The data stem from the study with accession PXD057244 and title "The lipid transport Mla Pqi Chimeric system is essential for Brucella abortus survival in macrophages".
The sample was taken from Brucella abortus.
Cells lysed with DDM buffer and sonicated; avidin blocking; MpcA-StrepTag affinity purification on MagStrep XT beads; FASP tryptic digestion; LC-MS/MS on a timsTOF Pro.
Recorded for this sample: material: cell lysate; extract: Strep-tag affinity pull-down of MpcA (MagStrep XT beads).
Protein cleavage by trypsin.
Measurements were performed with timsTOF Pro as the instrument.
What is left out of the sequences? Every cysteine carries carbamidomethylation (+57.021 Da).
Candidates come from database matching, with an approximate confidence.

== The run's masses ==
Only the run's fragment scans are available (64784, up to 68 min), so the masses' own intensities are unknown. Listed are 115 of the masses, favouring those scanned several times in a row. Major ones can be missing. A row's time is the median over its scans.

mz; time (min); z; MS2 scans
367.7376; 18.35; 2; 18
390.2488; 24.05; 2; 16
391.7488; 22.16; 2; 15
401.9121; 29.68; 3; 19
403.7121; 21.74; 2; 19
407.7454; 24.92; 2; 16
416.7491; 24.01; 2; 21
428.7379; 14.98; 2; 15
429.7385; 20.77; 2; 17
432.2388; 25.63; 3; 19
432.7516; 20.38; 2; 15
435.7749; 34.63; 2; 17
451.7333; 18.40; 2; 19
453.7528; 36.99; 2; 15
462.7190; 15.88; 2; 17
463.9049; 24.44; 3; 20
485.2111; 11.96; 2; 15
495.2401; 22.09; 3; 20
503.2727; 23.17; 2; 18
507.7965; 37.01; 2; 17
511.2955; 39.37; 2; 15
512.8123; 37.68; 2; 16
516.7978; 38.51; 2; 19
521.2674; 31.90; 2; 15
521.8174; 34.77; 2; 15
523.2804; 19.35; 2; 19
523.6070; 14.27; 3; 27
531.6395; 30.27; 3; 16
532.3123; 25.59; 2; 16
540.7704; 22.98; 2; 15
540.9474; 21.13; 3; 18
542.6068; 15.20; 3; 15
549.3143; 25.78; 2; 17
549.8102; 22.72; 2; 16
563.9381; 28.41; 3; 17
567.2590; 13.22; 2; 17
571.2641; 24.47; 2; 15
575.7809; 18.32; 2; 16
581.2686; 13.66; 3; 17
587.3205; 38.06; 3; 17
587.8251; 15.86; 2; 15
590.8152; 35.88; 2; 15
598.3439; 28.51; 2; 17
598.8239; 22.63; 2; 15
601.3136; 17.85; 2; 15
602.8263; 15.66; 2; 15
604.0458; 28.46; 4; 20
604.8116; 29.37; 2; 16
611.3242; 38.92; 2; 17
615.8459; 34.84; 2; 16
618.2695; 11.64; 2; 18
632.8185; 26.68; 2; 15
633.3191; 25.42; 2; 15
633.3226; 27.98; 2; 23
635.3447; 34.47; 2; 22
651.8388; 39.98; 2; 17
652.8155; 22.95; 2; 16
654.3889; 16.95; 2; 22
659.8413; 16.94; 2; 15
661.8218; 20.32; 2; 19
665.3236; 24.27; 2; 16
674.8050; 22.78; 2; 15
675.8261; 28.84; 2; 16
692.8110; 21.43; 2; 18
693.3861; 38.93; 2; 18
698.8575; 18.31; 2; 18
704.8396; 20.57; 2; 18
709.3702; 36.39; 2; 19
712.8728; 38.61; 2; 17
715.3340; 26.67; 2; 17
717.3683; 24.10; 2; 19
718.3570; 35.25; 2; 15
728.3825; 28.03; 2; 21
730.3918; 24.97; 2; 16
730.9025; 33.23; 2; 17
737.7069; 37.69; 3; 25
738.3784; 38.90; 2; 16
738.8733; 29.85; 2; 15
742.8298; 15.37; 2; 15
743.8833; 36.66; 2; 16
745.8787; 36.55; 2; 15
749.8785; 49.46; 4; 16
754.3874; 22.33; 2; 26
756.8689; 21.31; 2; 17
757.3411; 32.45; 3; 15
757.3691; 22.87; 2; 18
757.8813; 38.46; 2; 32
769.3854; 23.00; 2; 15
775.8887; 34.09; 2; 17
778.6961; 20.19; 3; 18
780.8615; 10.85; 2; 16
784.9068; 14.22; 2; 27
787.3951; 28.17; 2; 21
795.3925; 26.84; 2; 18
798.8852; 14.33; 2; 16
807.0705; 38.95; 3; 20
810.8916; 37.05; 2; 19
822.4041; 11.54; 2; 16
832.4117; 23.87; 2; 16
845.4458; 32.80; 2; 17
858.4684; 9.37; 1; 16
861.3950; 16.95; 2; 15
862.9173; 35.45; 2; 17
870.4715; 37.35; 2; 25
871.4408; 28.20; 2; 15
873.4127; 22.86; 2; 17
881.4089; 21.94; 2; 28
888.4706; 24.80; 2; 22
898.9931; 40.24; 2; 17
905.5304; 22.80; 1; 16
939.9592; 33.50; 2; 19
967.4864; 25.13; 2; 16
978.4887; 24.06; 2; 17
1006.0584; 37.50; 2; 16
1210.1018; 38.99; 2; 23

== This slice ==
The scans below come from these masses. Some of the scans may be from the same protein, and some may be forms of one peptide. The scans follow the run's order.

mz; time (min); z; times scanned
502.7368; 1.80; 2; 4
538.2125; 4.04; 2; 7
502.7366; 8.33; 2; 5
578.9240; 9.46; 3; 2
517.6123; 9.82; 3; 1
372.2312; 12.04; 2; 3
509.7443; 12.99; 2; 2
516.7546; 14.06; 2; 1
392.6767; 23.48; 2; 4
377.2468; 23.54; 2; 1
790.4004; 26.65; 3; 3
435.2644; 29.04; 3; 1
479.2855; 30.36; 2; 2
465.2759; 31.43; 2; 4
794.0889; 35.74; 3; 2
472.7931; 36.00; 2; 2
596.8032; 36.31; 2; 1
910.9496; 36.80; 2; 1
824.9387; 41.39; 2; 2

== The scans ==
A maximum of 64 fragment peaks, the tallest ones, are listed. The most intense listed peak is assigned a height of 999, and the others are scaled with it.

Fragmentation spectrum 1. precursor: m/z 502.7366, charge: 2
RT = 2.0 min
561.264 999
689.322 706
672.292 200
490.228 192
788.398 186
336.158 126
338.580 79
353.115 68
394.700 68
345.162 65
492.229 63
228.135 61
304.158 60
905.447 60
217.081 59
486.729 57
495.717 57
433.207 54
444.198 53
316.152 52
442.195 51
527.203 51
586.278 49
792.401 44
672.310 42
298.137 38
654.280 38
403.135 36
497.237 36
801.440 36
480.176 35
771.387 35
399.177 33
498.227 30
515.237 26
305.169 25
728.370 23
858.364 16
Leading candidate: TDVQAGEER
P(correct): 0.99
Alternatives: none found
Source protein: Ribonuclease E (rne, Q57DJ7)
Fragment matches: y2 +ER 304.158; y3 +E 433.207; y4 +G 490.228; y5 +A 561.264; y6 +Q 689.322; y6++ 345.162; y7 +V 788.398; y7++ 394.700; b2 +TD 217.081; b3 +V 316.152; b5 +QA 515.237; y6-NH3 672.292; y6-H2O++ 336.158; b3-H2O 298.137; b5-H2O 497.237; b5-NH3 498.227; VQ internal 228.135

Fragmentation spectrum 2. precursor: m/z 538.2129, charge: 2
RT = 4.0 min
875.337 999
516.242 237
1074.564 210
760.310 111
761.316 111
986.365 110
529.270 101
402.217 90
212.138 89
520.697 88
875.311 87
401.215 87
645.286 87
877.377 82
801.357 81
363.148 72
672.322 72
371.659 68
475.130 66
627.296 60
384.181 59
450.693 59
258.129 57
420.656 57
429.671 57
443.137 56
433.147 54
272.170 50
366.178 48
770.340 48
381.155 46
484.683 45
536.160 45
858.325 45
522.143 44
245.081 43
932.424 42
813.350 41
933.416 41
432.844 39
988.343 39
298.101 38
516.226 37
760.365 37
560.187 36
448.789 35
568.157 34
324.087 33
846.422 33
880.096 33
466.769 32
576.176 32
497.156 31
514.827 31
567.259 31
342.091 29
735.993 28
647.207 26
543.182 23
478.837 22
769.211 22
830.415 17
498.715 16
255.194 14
Leading candidate: AEDDEDEPR
P(correct): 0.99
Alternatives: none found
Source protein: Ribonuclease E (rne, Q57DJ7)
Fragment matches: y2 +PR 272.170; y3 +E 401.215; y4 +D 516.242; y5 +E 645.286; y6 +D 760.310; y7 +D 875.337; b5 560.187; y6-H2O++ 371.659; y8-H2O 986.365; b3-H2O 298.101; DDED internal 475.130

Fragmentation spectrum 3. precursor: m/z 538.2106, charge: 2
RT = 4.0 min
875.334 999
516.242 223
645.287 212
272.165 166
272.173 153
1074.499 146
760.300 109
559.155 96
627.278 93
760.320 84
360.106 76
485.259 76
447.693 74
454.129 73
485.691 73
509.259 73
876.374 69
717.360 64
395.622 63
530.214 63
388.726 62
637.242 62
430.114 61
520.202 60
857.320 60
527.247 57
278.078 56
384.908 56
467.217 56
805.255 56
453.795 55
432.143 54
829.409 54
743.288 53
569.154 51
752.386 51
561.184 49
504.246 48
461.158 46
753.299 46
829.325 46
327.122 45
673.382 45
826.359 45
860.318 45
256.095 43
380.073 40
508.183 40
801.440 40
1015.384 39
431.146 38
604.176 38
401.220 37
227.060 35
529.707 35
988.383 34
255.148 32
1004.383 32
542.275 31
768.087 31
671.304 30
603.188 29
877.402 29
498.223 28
Same precursor as scan 2 and at about the same time. The peaks in common include that scan's y2, y3, y4, y5, y6 and y7.
Leading candidate: AEDDEDEPR
P(correct): 0.99
Alternatives: none found
Source protein: Ribonuclease E (rne, Q57DJ7)
Fragment matches: y2 +PR 272.173; y3 +E 401.220; y4 +D 516.242; y5 +E 645.287; y6 +D 760.320; y7 +D 875.334; y8 +E 1004.383; b4 431.146; y2-NH3 255.148; y4-H2O 498.223; y5-H2O 627.278; y6-NH3 743.288; y7-H2O 857.320; p-NH3++ 529.707; EDD internal 360.106

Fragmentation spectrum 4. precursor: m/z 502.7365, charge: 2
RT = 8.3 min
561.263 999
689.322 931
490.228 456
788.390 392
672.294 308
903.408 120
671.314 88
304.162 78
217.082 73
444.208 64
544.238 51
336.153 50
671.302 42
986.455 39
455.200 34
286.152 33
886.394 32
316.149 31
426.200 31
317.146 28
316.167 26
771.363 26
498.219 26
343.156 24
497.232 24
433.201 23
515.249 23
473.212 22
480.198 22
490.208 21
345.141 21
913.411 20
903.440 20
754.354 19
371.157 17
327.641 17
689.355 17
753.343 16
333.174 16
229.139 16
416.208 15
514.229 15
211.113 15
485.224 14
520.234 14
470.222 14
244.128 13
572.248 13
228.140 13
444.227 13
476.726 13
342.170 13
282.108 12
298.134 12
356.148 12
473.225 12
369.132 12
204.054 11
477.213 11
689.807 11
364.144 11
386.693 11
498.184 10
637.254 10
Same precursor as scan 1, but 6 min later. Shared peaks include scan 1's b3, b5, y2, y3, y4, y5, y6 and y7.
Leading candidate: TDVQAGEER
P(correct): 0.99
Alternatives: none found
Source protein: Ribonuclease E (rne, Q57DJ7)
Fragment matches: y2 +ER 304.162; y3 +E 433.201; y4 +G 490.228; y5 +A 561.263; y6 +Q 689.322; y7 +V 788.390; b2 +TD 217.082; b3 +V 316.149; b4 +Q 444.208; b5 +A 515.249; y2-H2O 286.152; y5-NH3 544.238; y6-H2O 671.314; y6-NH3 672.294; y7-NH3 771.363; y8-NH3 886.394; b4-H2O 426.200; b5-H2O 497.232; b5-NH3 498.219

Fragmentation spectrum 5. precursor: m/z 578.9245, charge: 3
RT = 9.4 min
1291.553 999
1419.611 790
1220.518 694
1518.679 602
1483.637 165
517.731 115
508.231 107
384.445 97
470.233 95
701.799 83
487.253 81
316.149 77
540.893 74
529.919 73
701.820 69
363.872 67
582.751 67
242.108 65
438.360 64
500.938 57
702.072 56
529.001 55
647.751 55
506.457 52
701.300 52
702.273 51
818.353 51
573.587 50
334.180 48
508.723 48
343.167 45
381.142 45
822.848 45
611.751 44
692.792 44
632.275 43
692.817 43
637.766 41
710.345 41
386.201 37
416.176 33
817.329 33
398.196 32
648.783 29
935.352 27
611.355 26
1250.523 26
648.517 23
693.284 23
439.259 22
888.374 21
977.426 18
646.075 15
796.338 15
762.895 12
Against scan 1, the neutral mass is about 730.29 Da heavier. The peaks in common include scan 1's b3. Moved by the same mass: that scan's y4 to 1220.518 (y10 here), y5 to 1291.553 (y11 here), y6 to 1419.611 (y12 here), y7 to 1518.679 (y13 here).
Leading candidate: TDVQAGEERSEENDR
P(correct): 0.90
Alternatives: none found
Source protein: Ribonuclease E (rne, Q57DJ7)
Fragment matches: y8++ 517.731; y10 +GE 1220.518; y11 +A 1291.553; y12 +Q 1419.611; y13 +V 1518.679; b3 +TDV 316.149; b7 701.300; y7-NH3 888.374; y8-H2O++ 508.723; y11-NH3++ 637.766; y12-NH3++ 701.799

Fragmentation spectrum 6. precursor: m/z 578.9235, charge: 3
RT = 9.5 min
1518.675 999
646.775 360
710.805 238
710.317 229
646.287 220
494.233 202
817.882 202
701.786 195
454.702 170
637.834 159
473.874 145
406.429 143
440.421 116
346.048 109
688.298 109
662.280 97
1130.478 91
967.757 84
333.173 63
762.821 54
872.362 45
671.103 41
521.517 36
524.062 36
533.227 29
Leading candidate: TDVQAGEERSEENDR
P(correct): 0.90
Alternatives: none found
Source protein: Ribonuclease E (rne, Q57DJ7)
Fragment matches: y4 533.227; y5 +E 662.280; y11++ 646.287; y12++ +Q 710.317; y13 +V 1518.675; y12-NH3++ 701.786

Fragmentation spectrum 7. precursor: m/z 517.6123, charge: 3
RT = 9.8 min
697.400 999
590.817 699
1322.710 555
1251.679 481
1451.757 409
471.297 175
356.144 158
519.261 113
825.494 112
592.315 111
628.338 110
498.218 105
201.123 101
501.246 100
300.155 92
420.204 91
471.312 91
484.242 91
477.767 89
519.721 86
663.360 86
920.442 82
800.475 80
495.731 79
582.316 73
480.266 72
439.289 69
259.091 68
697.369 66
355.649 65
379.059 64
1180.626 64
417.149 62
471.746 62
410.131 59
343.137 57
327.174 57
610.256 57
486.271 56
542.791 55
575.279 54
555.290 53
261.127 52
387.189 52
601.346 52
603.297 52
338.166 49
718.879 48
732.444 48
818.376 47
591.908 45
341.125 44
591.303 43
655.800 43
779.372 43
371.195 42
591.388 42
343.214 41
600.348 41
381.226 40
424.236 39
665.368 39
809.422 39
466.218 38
Leading candidate: VEAAPEEKPEKPAR
P(correct): 0.99
Alternatives: none found
Source protein: Ribonuclease E (rne, Q57DJ7)
Fragment matches: y3 +PAR 343.214; y4 +K 471.297; y5 +E 600.348; y6 +P 697.400; y7 +K 825.494; y8++ +E 477.767; y10 +PE 1180.626; y10++ 590.817; y11 +A 1251.679; y12 +A 1322.710; y13 +E 1451.757; b3 +VEA 300.155; b4 +A 371.195; y10-NH3++ 582.316; a2 201.123; EE internal 259.091; PEE internal 356.144; EEK internal 387.189; PEEK internal 484.242

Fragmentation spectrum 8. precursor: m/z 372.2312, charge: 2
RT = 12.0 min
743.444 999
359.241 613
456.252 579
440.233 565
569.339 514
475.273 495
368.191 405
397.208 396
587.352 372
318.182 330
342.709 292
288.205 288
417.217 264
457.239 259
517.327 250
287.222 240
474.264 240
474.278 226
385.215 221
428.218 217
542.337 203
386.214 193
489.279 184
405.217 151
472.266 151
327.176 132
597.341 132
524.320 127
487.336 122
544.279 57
Leading candidate: no confident match

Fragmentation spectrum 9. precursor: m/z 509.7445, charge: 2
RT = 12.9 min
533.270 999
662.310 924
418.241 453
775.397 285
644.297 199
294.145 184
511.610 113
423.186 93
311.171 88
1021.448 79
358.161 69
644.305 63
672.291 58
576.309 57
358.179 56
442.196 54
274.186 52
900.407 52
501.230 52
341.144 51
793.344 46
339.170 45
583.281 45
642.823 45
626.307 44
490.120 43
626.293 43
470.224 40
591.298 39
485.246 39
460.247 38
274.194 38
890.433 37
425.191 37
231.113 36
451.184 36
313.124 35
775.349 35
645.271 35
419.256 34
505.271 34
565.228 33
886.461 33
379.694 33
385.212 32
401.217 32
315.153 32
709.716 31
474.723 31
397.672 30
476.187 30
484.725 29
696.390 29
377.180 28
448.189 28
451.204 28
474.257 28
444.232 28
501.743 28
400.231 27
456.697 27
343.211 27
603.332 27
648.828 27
Leading candidate: ENLEDGSVR
P(correct): 0.99
Alternatives: none found
Source protein: GTPase HflX (hflX, Q57D27)
Fragment matches: y2 +VR 274.186; y4 +GS 418.241; y5 +D 533.270; y6 +E 662.310; y7 +L 775.397; y3-H2O 343.211; y4-H2O 400.231; y4-NH3 401.217; y6-H2O 644.297; b3-H2O 339.170; p-NH3++ 501.230; LED internal 358.161

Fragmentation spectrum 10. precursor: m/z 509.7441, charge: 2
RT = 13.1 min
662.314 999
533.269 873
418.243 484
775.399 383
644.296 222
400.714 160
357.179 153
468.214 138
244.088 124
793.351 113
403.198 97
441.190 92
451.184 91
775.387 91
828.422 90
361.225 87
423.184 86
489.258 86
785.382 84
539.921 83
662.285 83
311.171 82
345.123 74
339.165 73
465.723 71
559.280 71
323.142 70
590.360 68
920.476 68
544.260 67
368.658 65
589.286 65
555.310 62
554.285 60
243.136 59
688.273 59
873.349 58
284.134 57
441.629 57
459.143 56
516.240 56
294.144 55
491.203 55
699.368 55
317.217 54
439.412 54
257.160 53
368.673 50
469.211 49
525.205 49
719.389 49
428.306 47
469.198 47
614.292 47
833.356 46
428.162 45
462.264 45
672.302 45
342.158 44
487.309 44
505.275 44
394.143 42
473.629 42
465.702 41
The same precursor as scan 9 and at about the same time. The peaks in common include scan 9's y4, y5, y6 and y7.
Leading candidate: ENLEDGSVR
P(correct): 0.99
Alternatives: none found
Source protein: GTPase HflX (hflX, Q57D27)
Fragment matches: y3 +SVR 361.225; y4 +G 418.243; y5 +D 533.269; y6 +E 662.314; y7 +L 775.399; b3 +ENL 357.179; y2-NH3 257.160; y5-NH3 516.240; b3-H2O 339.165; b4-H2O 468.214; b4-NH3 469.198; LE internal 243.136

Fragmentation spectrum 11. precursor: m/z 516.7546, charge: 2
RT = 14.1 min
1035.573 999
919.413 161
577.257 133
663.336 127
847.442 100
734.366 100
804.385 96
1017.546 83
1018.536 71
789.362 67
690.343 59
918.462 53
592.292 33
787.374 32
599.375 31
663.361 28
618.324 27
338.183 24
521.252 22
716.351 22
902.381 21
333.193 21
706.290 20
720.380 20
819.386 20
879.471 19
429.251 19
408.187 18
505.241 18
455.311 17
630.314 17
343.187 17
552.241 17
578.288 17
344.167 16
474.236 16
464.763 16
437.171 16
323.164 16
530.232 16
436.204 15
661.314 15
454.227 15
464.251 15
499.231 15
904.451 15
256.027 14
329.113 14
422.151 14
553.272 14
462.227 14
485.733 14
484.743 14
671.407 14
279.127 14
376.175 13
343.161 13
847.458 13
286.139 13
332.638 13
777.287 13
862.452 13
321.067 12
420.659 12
Leading candidate: IDNLDESAR
P(correct): 0.99
Alternatives: none found
Source protein: GTPase HflX (hflX, Q57D27)
Fragment matches: y4 462.227; y5 +D 577.257; y6 +L 690.343; y7 +N 804.385; y8 +D 919.413; b3 +IDN 343.161; y8-NH3 902.381
Probably co-isolated: ADIAAAATSDK (2+, m/z 517.26): y6 592.292; y7 663.336; y8 734.366; y9 847.458

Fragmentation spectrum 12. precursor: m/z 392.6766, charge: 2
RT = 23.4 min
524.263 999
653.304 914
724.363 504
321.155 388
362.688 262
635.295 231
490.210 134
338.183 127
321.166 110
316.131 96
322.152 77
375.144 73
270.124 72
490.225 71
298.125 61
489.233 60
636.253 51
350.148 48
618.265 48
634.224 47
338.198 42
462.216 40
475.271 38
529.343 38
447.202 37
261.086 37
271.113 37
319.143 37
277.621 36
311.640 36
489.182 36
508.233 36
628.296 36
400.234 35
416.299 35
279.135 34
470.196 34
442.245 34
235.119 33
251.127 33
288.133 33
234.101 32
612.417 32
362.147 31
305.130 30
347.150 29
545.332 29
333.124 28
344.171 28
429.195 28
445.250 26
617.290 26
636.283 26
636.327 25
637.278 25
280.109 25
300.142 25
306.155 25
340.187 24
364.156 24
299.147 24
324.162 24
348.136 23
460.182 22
Leading candidate: unknown

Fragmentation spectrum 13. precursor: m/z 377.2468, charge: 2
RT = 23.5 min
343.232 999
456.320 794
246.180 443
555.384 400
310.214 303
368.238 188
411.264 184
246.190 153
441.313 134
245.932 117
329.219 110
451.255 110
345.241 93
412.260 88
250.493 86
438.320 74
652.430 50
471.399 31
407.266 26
Leading candidate: TPVLPVK
P(correct): 0.99
Alternatives: none found
Source protein: Ribonuclease E (rne, Q57DJ7)
Fragment matches: y2 +VK 246.180; y3 +P 343.232; y4 +L 456.320; y5 +V 555.384; y6 +P 652.430; b4 411.264; p-H2O++ 368.238; PVL internal 310.214; PVLP internal 407.266

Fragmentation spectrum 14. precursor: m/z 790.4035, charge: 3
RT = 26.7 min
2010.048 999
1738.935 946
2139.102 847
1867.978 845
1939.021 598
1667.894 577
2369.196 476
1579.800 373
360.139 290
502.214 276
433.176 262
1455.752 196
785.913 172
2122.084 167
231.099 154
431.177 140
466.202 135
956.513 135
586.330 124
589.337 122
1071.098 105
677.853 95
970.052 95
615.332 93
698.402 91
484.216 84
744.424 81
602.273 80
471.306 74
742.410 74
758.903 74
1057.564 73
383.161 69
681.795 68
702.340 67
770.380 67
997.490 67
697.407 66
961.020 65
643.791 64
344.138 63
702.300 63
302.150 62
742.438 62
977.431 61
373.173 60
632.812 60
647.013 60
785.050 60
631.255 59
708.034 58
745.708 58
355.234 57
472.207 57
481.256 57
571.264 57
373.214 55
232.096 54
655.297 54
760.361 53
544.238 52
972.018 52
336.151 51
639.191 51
Leading candidate: TEEAAEAVITAEAEEKPEKPAR
P(correct): 0.90
Alternatives: none found
Source protein: Ribonuclease E (rne, Q57DJ7)
Fragment matches: y4 471.306; y6 +PE 697.407; y12++ 677.853; y13 +T 1455.752; y15 +VI 1667.894; y16 +A 1738.935; y17 +E 1867.978; y18 +A 1939.021; y19 +A 2010.048; y20 +E 2139.102; b2 +TE 231.099; b3 +E 360.139; b4 +A 431.177; b5 +A 502.214; b6 +E 631.255; b7 +A 702.300; y18-H2O++ 961.020; y20-NH3 2122.084; b10-H2O 997.490; p 2369.196; TAEA internal 373.173

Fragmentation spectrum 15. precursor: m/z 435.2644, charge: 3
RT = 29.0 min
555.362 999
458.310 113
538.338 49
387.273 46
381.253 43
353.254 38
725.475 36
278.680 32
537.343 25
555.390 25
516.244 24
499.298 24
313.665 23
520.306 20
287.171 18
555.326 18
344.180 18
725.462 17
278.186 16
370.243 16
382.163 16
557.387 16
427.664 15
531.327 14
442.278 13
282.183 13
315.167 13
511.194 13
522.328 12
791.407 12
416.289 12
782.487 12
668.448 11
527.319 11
Leading candidate: none found

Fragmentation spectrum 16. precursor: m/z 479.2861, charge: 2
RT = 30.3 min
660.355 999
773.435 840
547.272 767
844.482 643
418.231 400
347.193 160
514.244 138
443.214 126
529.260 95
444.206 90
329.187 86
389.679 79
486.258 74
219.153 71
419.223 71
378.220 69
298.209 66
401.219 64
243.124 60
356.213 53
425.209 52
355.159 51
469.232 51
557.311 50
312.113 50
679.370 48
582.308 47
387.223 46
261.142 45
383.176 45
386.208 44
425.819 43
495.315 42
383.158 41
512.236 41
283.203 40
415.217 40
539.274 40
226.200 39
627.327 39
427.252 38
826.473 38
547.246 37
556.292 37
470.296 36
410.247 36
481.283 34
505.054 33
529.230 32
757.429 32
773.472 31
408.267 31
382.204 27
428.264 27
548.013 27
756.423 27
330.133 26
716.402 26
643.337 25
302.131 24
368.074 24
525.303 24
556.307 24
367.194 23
Leading candidate: LALLEAEAK
P(correct): 0.99
Alternatives: none found
Source protein: Ribonuclease E (rne, Q57DJ7)
Fragment matches: y3 +EAK 347.193; y4 +A 418.231; y5 +E 547.272; y6 +L 660.355; y7 +L 773.435; y7++ 387.223; y8 +A 844.482; b3 +LAL 298.209; y3-H2O 329.187; y5-H2O 529.260; y6-NH3 643.337; y7-NH3 756.423; y7-H2O++ 378.220; y8-H2O 826.473; ALLE internal 427.252; LEAE internal 443.214

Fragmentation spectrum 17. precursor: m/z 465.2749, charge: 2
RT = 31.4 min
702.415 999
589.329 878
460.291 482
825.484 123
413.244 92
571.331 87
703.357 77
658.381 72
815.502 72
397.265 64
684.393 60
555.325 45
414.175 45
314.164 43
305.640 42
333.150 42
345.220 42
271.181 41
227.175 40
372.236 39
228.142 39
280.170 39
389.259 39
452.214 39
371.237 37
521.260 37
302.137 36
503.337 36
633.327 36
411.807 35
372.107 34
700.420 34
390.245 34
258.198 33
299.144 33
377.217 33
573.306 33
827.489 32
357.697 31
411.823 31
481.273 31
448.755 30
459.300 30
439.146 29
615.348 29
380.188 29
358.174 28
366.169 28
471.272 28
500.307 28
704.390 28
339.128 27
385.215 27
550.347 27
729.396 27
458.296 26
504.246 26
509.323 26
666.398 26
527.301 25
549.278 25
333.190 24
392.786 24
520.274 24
Leading candidate: NLIEATLR
P(correct): 0.40
Alternatives: none of these (prob. 0.60)
Source protein: Uncharacterized protein (BruAb1_1798, Q57B70), if the peptide is right
Fragment matches: y4 460.291; y5 +E 589.329; y6 +I 702.415; y7 +L 815.502; y2-NH3 271.181; y3-H2O 371.237; y5-H2O 571.331; y6-H2O 684.393; LI internal 227.175; EAT internal 302.137

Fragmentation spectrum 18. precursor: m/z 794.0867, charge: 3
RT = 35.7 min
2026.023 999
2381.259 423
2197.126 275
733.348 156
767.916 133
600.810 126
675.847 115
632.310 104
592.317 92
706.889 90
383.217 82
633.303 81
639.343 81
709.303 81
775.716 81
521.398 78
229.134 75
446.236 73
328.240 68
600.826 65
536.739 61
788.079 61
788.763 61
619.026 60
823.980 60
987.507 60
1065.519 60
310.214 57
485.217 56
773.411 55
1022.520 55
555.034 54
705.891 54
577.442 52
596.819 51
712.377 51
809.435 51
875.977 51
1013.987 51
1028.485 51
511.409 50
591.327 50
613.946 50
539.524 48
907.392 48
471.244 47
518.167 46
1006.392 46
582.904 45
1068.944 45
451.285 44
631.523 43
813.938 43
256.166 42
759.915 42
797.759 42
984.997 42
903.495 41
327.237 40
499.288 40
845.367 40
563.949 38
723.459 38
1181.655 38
Leading candidate: LAAVGSEEGRPIPVSAITGEGVDR
P(correct): 0.99
Alternatives: none found
Source protein: GTPase HflX (hflX, Q57D27)
Fragment matches: y4 446.236; y7 +TGE 733.348; y12++ 600.810; y14++ +PI 705.891; y19++ 984.997; y20 +G 2026.023; b3 +LAA 256.166; b6 +VGS 499.288; b13++ 639.343; b16++ +VSA 767.916; b19++ +ITG 903.495; p-H2O+++ 788.079; IPV internal 310.214

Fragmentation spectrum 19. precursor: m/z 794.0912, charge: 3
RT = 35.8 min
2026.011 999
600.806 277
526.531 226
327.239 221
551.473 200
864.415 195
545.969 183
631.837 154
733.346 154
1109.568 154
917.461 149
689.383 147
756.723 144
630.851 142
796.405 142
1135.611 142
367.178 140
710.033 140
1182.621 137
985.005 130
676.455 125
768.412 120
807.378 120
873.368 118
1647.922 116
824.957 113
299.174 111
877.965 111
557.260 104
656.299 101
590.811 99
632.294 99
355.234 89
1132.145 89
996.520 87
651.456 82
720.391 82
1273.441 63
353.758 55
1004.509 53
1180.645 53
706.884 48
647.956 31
Same precursor as scan 18 and at about the same time. Shared peaks include that scan's y7, y12++, y19++ and y20.
Leading candidate: LAAVGSEEGRPIPVSAITGEGVDR
P(correct): 0.90
Alternatives: none found
Source protein: GTPase HflX (hflX, Q57D27)
Fragment matches: y6 632.294; y7 +T 733.346; y7++ 367.178; y9 +AI 917.461; y10 +S 1004.509; y12++ +PV 600.806; y19++ 985.005; y20 +G 2026.011; b4 355.234; b12 1180.645; b12++ 590.811; b17 1647.922; b21++ 996.520; y5-H2O 557.260; y12-H2O 1182.621; a4 327.239

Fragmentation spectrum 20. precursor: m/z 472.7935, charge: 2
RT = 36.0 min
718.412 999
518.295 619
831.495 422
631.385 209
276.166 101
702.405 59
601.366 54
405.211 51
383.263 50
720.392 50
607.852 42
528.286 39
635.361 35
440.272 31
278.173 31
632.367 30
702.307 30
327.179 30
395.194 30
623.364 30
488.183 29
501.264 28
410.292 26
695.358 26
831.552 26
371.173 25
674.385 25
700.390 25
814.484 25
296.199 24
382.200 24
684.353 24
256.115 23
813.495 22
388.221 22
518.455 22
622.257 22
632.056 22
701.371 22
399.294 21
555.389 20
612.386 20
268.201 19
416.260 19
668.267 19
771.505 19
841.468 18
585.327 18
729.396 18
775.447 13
Leading candidate: LLSLIETR
P(correct): 0.99
Alternatives: none found
Source protein: GTPase HflX (hflX, Q57D27)
Fragment matches: y2 +TR 276.166; y3 +E 405.211; y4 +I 518.295; y5 +L 631.385; y6 +S 718.412; y7 +L 831.495; y4-NH3 501.264; b3-H2O 296.199

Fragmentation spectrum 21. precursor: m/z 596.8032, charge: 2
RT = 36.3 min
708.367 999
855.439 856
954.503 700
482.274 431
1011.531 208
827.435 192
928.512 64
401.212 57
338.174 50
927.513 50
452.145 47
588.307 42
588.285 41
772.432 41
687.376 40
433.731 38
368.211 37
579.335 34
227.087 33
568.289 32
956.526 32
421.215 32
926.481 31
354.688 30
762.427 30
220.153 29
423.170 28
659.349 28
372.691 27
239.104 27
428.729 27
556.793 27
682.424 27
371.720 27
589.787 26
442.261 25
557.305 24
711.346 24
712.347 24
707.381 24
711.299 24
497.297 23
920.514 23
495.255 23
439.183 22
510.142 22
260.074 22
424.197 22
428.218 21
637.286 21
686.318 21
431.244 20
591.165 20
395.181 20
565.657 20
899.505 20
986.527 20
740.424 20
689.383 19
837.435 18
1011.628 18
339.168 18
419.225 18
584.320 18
Leading candidate: RIPDPEFVGY
P(correct): 0.99
Alternatives: none found
Source protein: Ribonuclease E (rne, Q57DJ7)
Fragment matches: y2 +GY 239.104; y3 +V 338.174; y6 +PEF 711.346; b4 482.274; b5 +P 579.335; b6 +E 708.367; b6++ 354.688; b7 +F 855.439; b7++ 428.218; b8 +V 954.503; b9 +G 1011.531; b7-H2O 837.435; b7-H2O++ 419.225; p-NH3++ 588.285; PDPE internal 439.183

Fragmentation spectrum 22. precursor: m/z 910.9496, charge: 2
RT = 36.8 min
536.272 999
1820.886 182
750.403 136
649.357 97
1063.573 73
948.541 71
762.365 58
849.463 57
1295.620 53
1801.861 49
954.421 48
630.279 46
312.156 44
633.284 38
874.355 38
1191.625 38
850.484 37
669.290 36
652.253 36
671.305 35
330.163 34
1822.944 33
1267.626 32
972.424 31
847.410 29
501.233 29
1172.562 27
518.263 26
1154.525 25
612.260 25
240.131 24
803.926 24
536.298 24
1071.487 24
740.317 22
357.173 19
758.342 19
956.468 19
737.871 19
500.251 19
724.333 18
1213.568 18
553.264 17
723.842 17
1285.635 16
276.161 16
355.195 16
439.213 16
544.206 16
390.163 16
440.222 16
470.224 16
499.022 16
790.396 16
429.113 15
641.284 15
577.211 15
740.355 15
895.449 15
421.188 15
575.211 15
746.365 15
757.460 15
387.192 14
Leading candidate: ESLANDGADVVTIPYEK
P(correct): 0.99
Alternatives: none found
Source protein: Cyclic nucleotide-binding protein (BruAb2_0880, Q577B6)
Fragment matches: y3 +YEK 439.213; y4 +P 536.272; y5 +I 649.357; y6 +T 750.403; y7 +V 849.463; y8 +V 948.541; y9 +D 1063.573; y11 +GA 1191.625; y14++ +AND 746.365; b3 +ESL 330.163; b6 +AND 630.279; b8 +GA 758.342; b10 +DV 972.424; b11 +V 1071.487; b12 +T 1172.562; b13 +I 1285.635; y4-H2O 518.263; y14-NH3++ 737.871; b3-H2O 312.156; b6-H2O 612.260; b7-H2O 669.290; b8-H2O 740.317; b10-H2O 954.421; b12-H2O 1154.525; b13-H2O 1267.626; p 1820.886

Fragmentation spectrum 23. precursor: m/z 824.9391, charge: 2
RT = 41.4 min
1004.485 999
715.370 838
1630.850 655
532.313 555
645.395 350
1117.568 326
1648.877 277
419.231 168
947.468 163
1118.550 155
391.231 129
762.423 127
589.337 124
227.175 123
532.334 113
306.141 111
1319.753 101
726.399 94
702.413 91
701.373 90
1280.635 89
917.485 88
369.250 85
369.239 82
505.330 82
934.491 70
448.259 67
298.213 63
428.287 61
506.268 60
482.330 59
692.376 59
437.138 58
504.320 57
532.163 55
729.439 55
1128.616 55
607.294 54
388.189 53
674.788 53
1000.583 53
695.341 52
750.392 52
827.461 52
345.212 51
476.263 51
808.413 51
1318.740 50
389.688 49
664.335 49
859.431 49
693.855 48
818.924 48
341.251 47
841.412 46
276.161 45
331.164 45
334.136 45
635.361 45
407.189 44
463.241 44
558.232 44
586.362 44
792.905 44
Leading candidate: ILAAYLGMTPENLSR
P(correct): 0.99
Alternatives: none found
Source protein: Cyclic nucleotide-binding protein (BruAb2_0880, Q577B6)
Fragment matches: y6 715.370; y8 +MT 947.468; y9 +G 1004.485; y10 +L 1117.568; y11 +Y 1280.635; b2 +IL 227.175; b3 +A 298.213; b4 +A 369.250; b5 +Y 532.313; b6 +L 645.395; b7 +G 702.413; b9 +MT 934.491; a5 504.320; p 1648.877; LAAY internal 419.231

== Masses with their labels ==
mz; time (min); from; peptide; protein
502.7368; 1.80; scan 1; TDVQAGEER; rne
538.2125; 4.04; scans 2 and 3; AEDDEDEPR; rne
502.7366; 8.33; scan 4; TDVQAGEER; rne
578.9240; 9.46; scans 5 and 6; TDVQAGEERSEENDR; rne
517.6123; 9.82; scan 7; VEAAPEEKPEKPAR; rne
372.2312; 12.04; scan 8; no label; -
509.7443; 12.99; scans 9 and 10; ENLEDGSVR; hflX
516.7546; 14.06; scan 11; IDNLDESAR; hflX
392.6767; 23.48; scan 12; no label; -
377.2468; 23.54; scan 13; TPVLPVK; rne
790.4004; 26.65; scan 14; TEEAAEAVITAEAEEKPEKPAR; rne
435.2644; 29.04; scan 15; no label; -
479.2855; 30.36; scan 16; LALLEAEAK; rne
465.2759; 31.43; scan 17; NLIEATLR (only a guess); Uncharacterized protein (Q57B70), if the peptide is right
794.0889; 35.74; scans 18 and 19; LAAVGSEEGRPIPVSAITGEGVDR; hflX
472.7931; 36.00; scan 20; LLSLIETR; hflX
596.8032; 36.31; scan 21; RIPDPEFVGY; rne
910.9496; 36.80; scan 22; ESLANDGADVVTIPYEK; Cyclic nucleotide-binding protein (Q577B6)
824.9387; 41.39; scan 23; ILAAYLGMTPENLSR; Cyclic nucleotide-binding protein (Q577B6)

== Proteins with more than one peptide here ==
- Scans 1, 2, 3, 4, 5, 6, 7, 13, 14, 16 and 21: 8 peptides of Ribonuclease E (rne, Q57DJ7). These scans cover residues 87-95, 99-107, 655-669, 747-763, 783-796 and 806-827 of its 922 residues.
- Scans 9, 10, 11, 18, 19 and 20: 4 peptides of GTPase HflX (hflX, Q57D27). These scans cover residues 357-365, 371-402 and 435-443 of its 472 residues.
- Scans 22 and 23: 2 peptides of Cyclic nucleotide-binding protein (BruAb2_0880, Q577B6). These scans cover residues 160-176 and 178-192 of its 236 residues.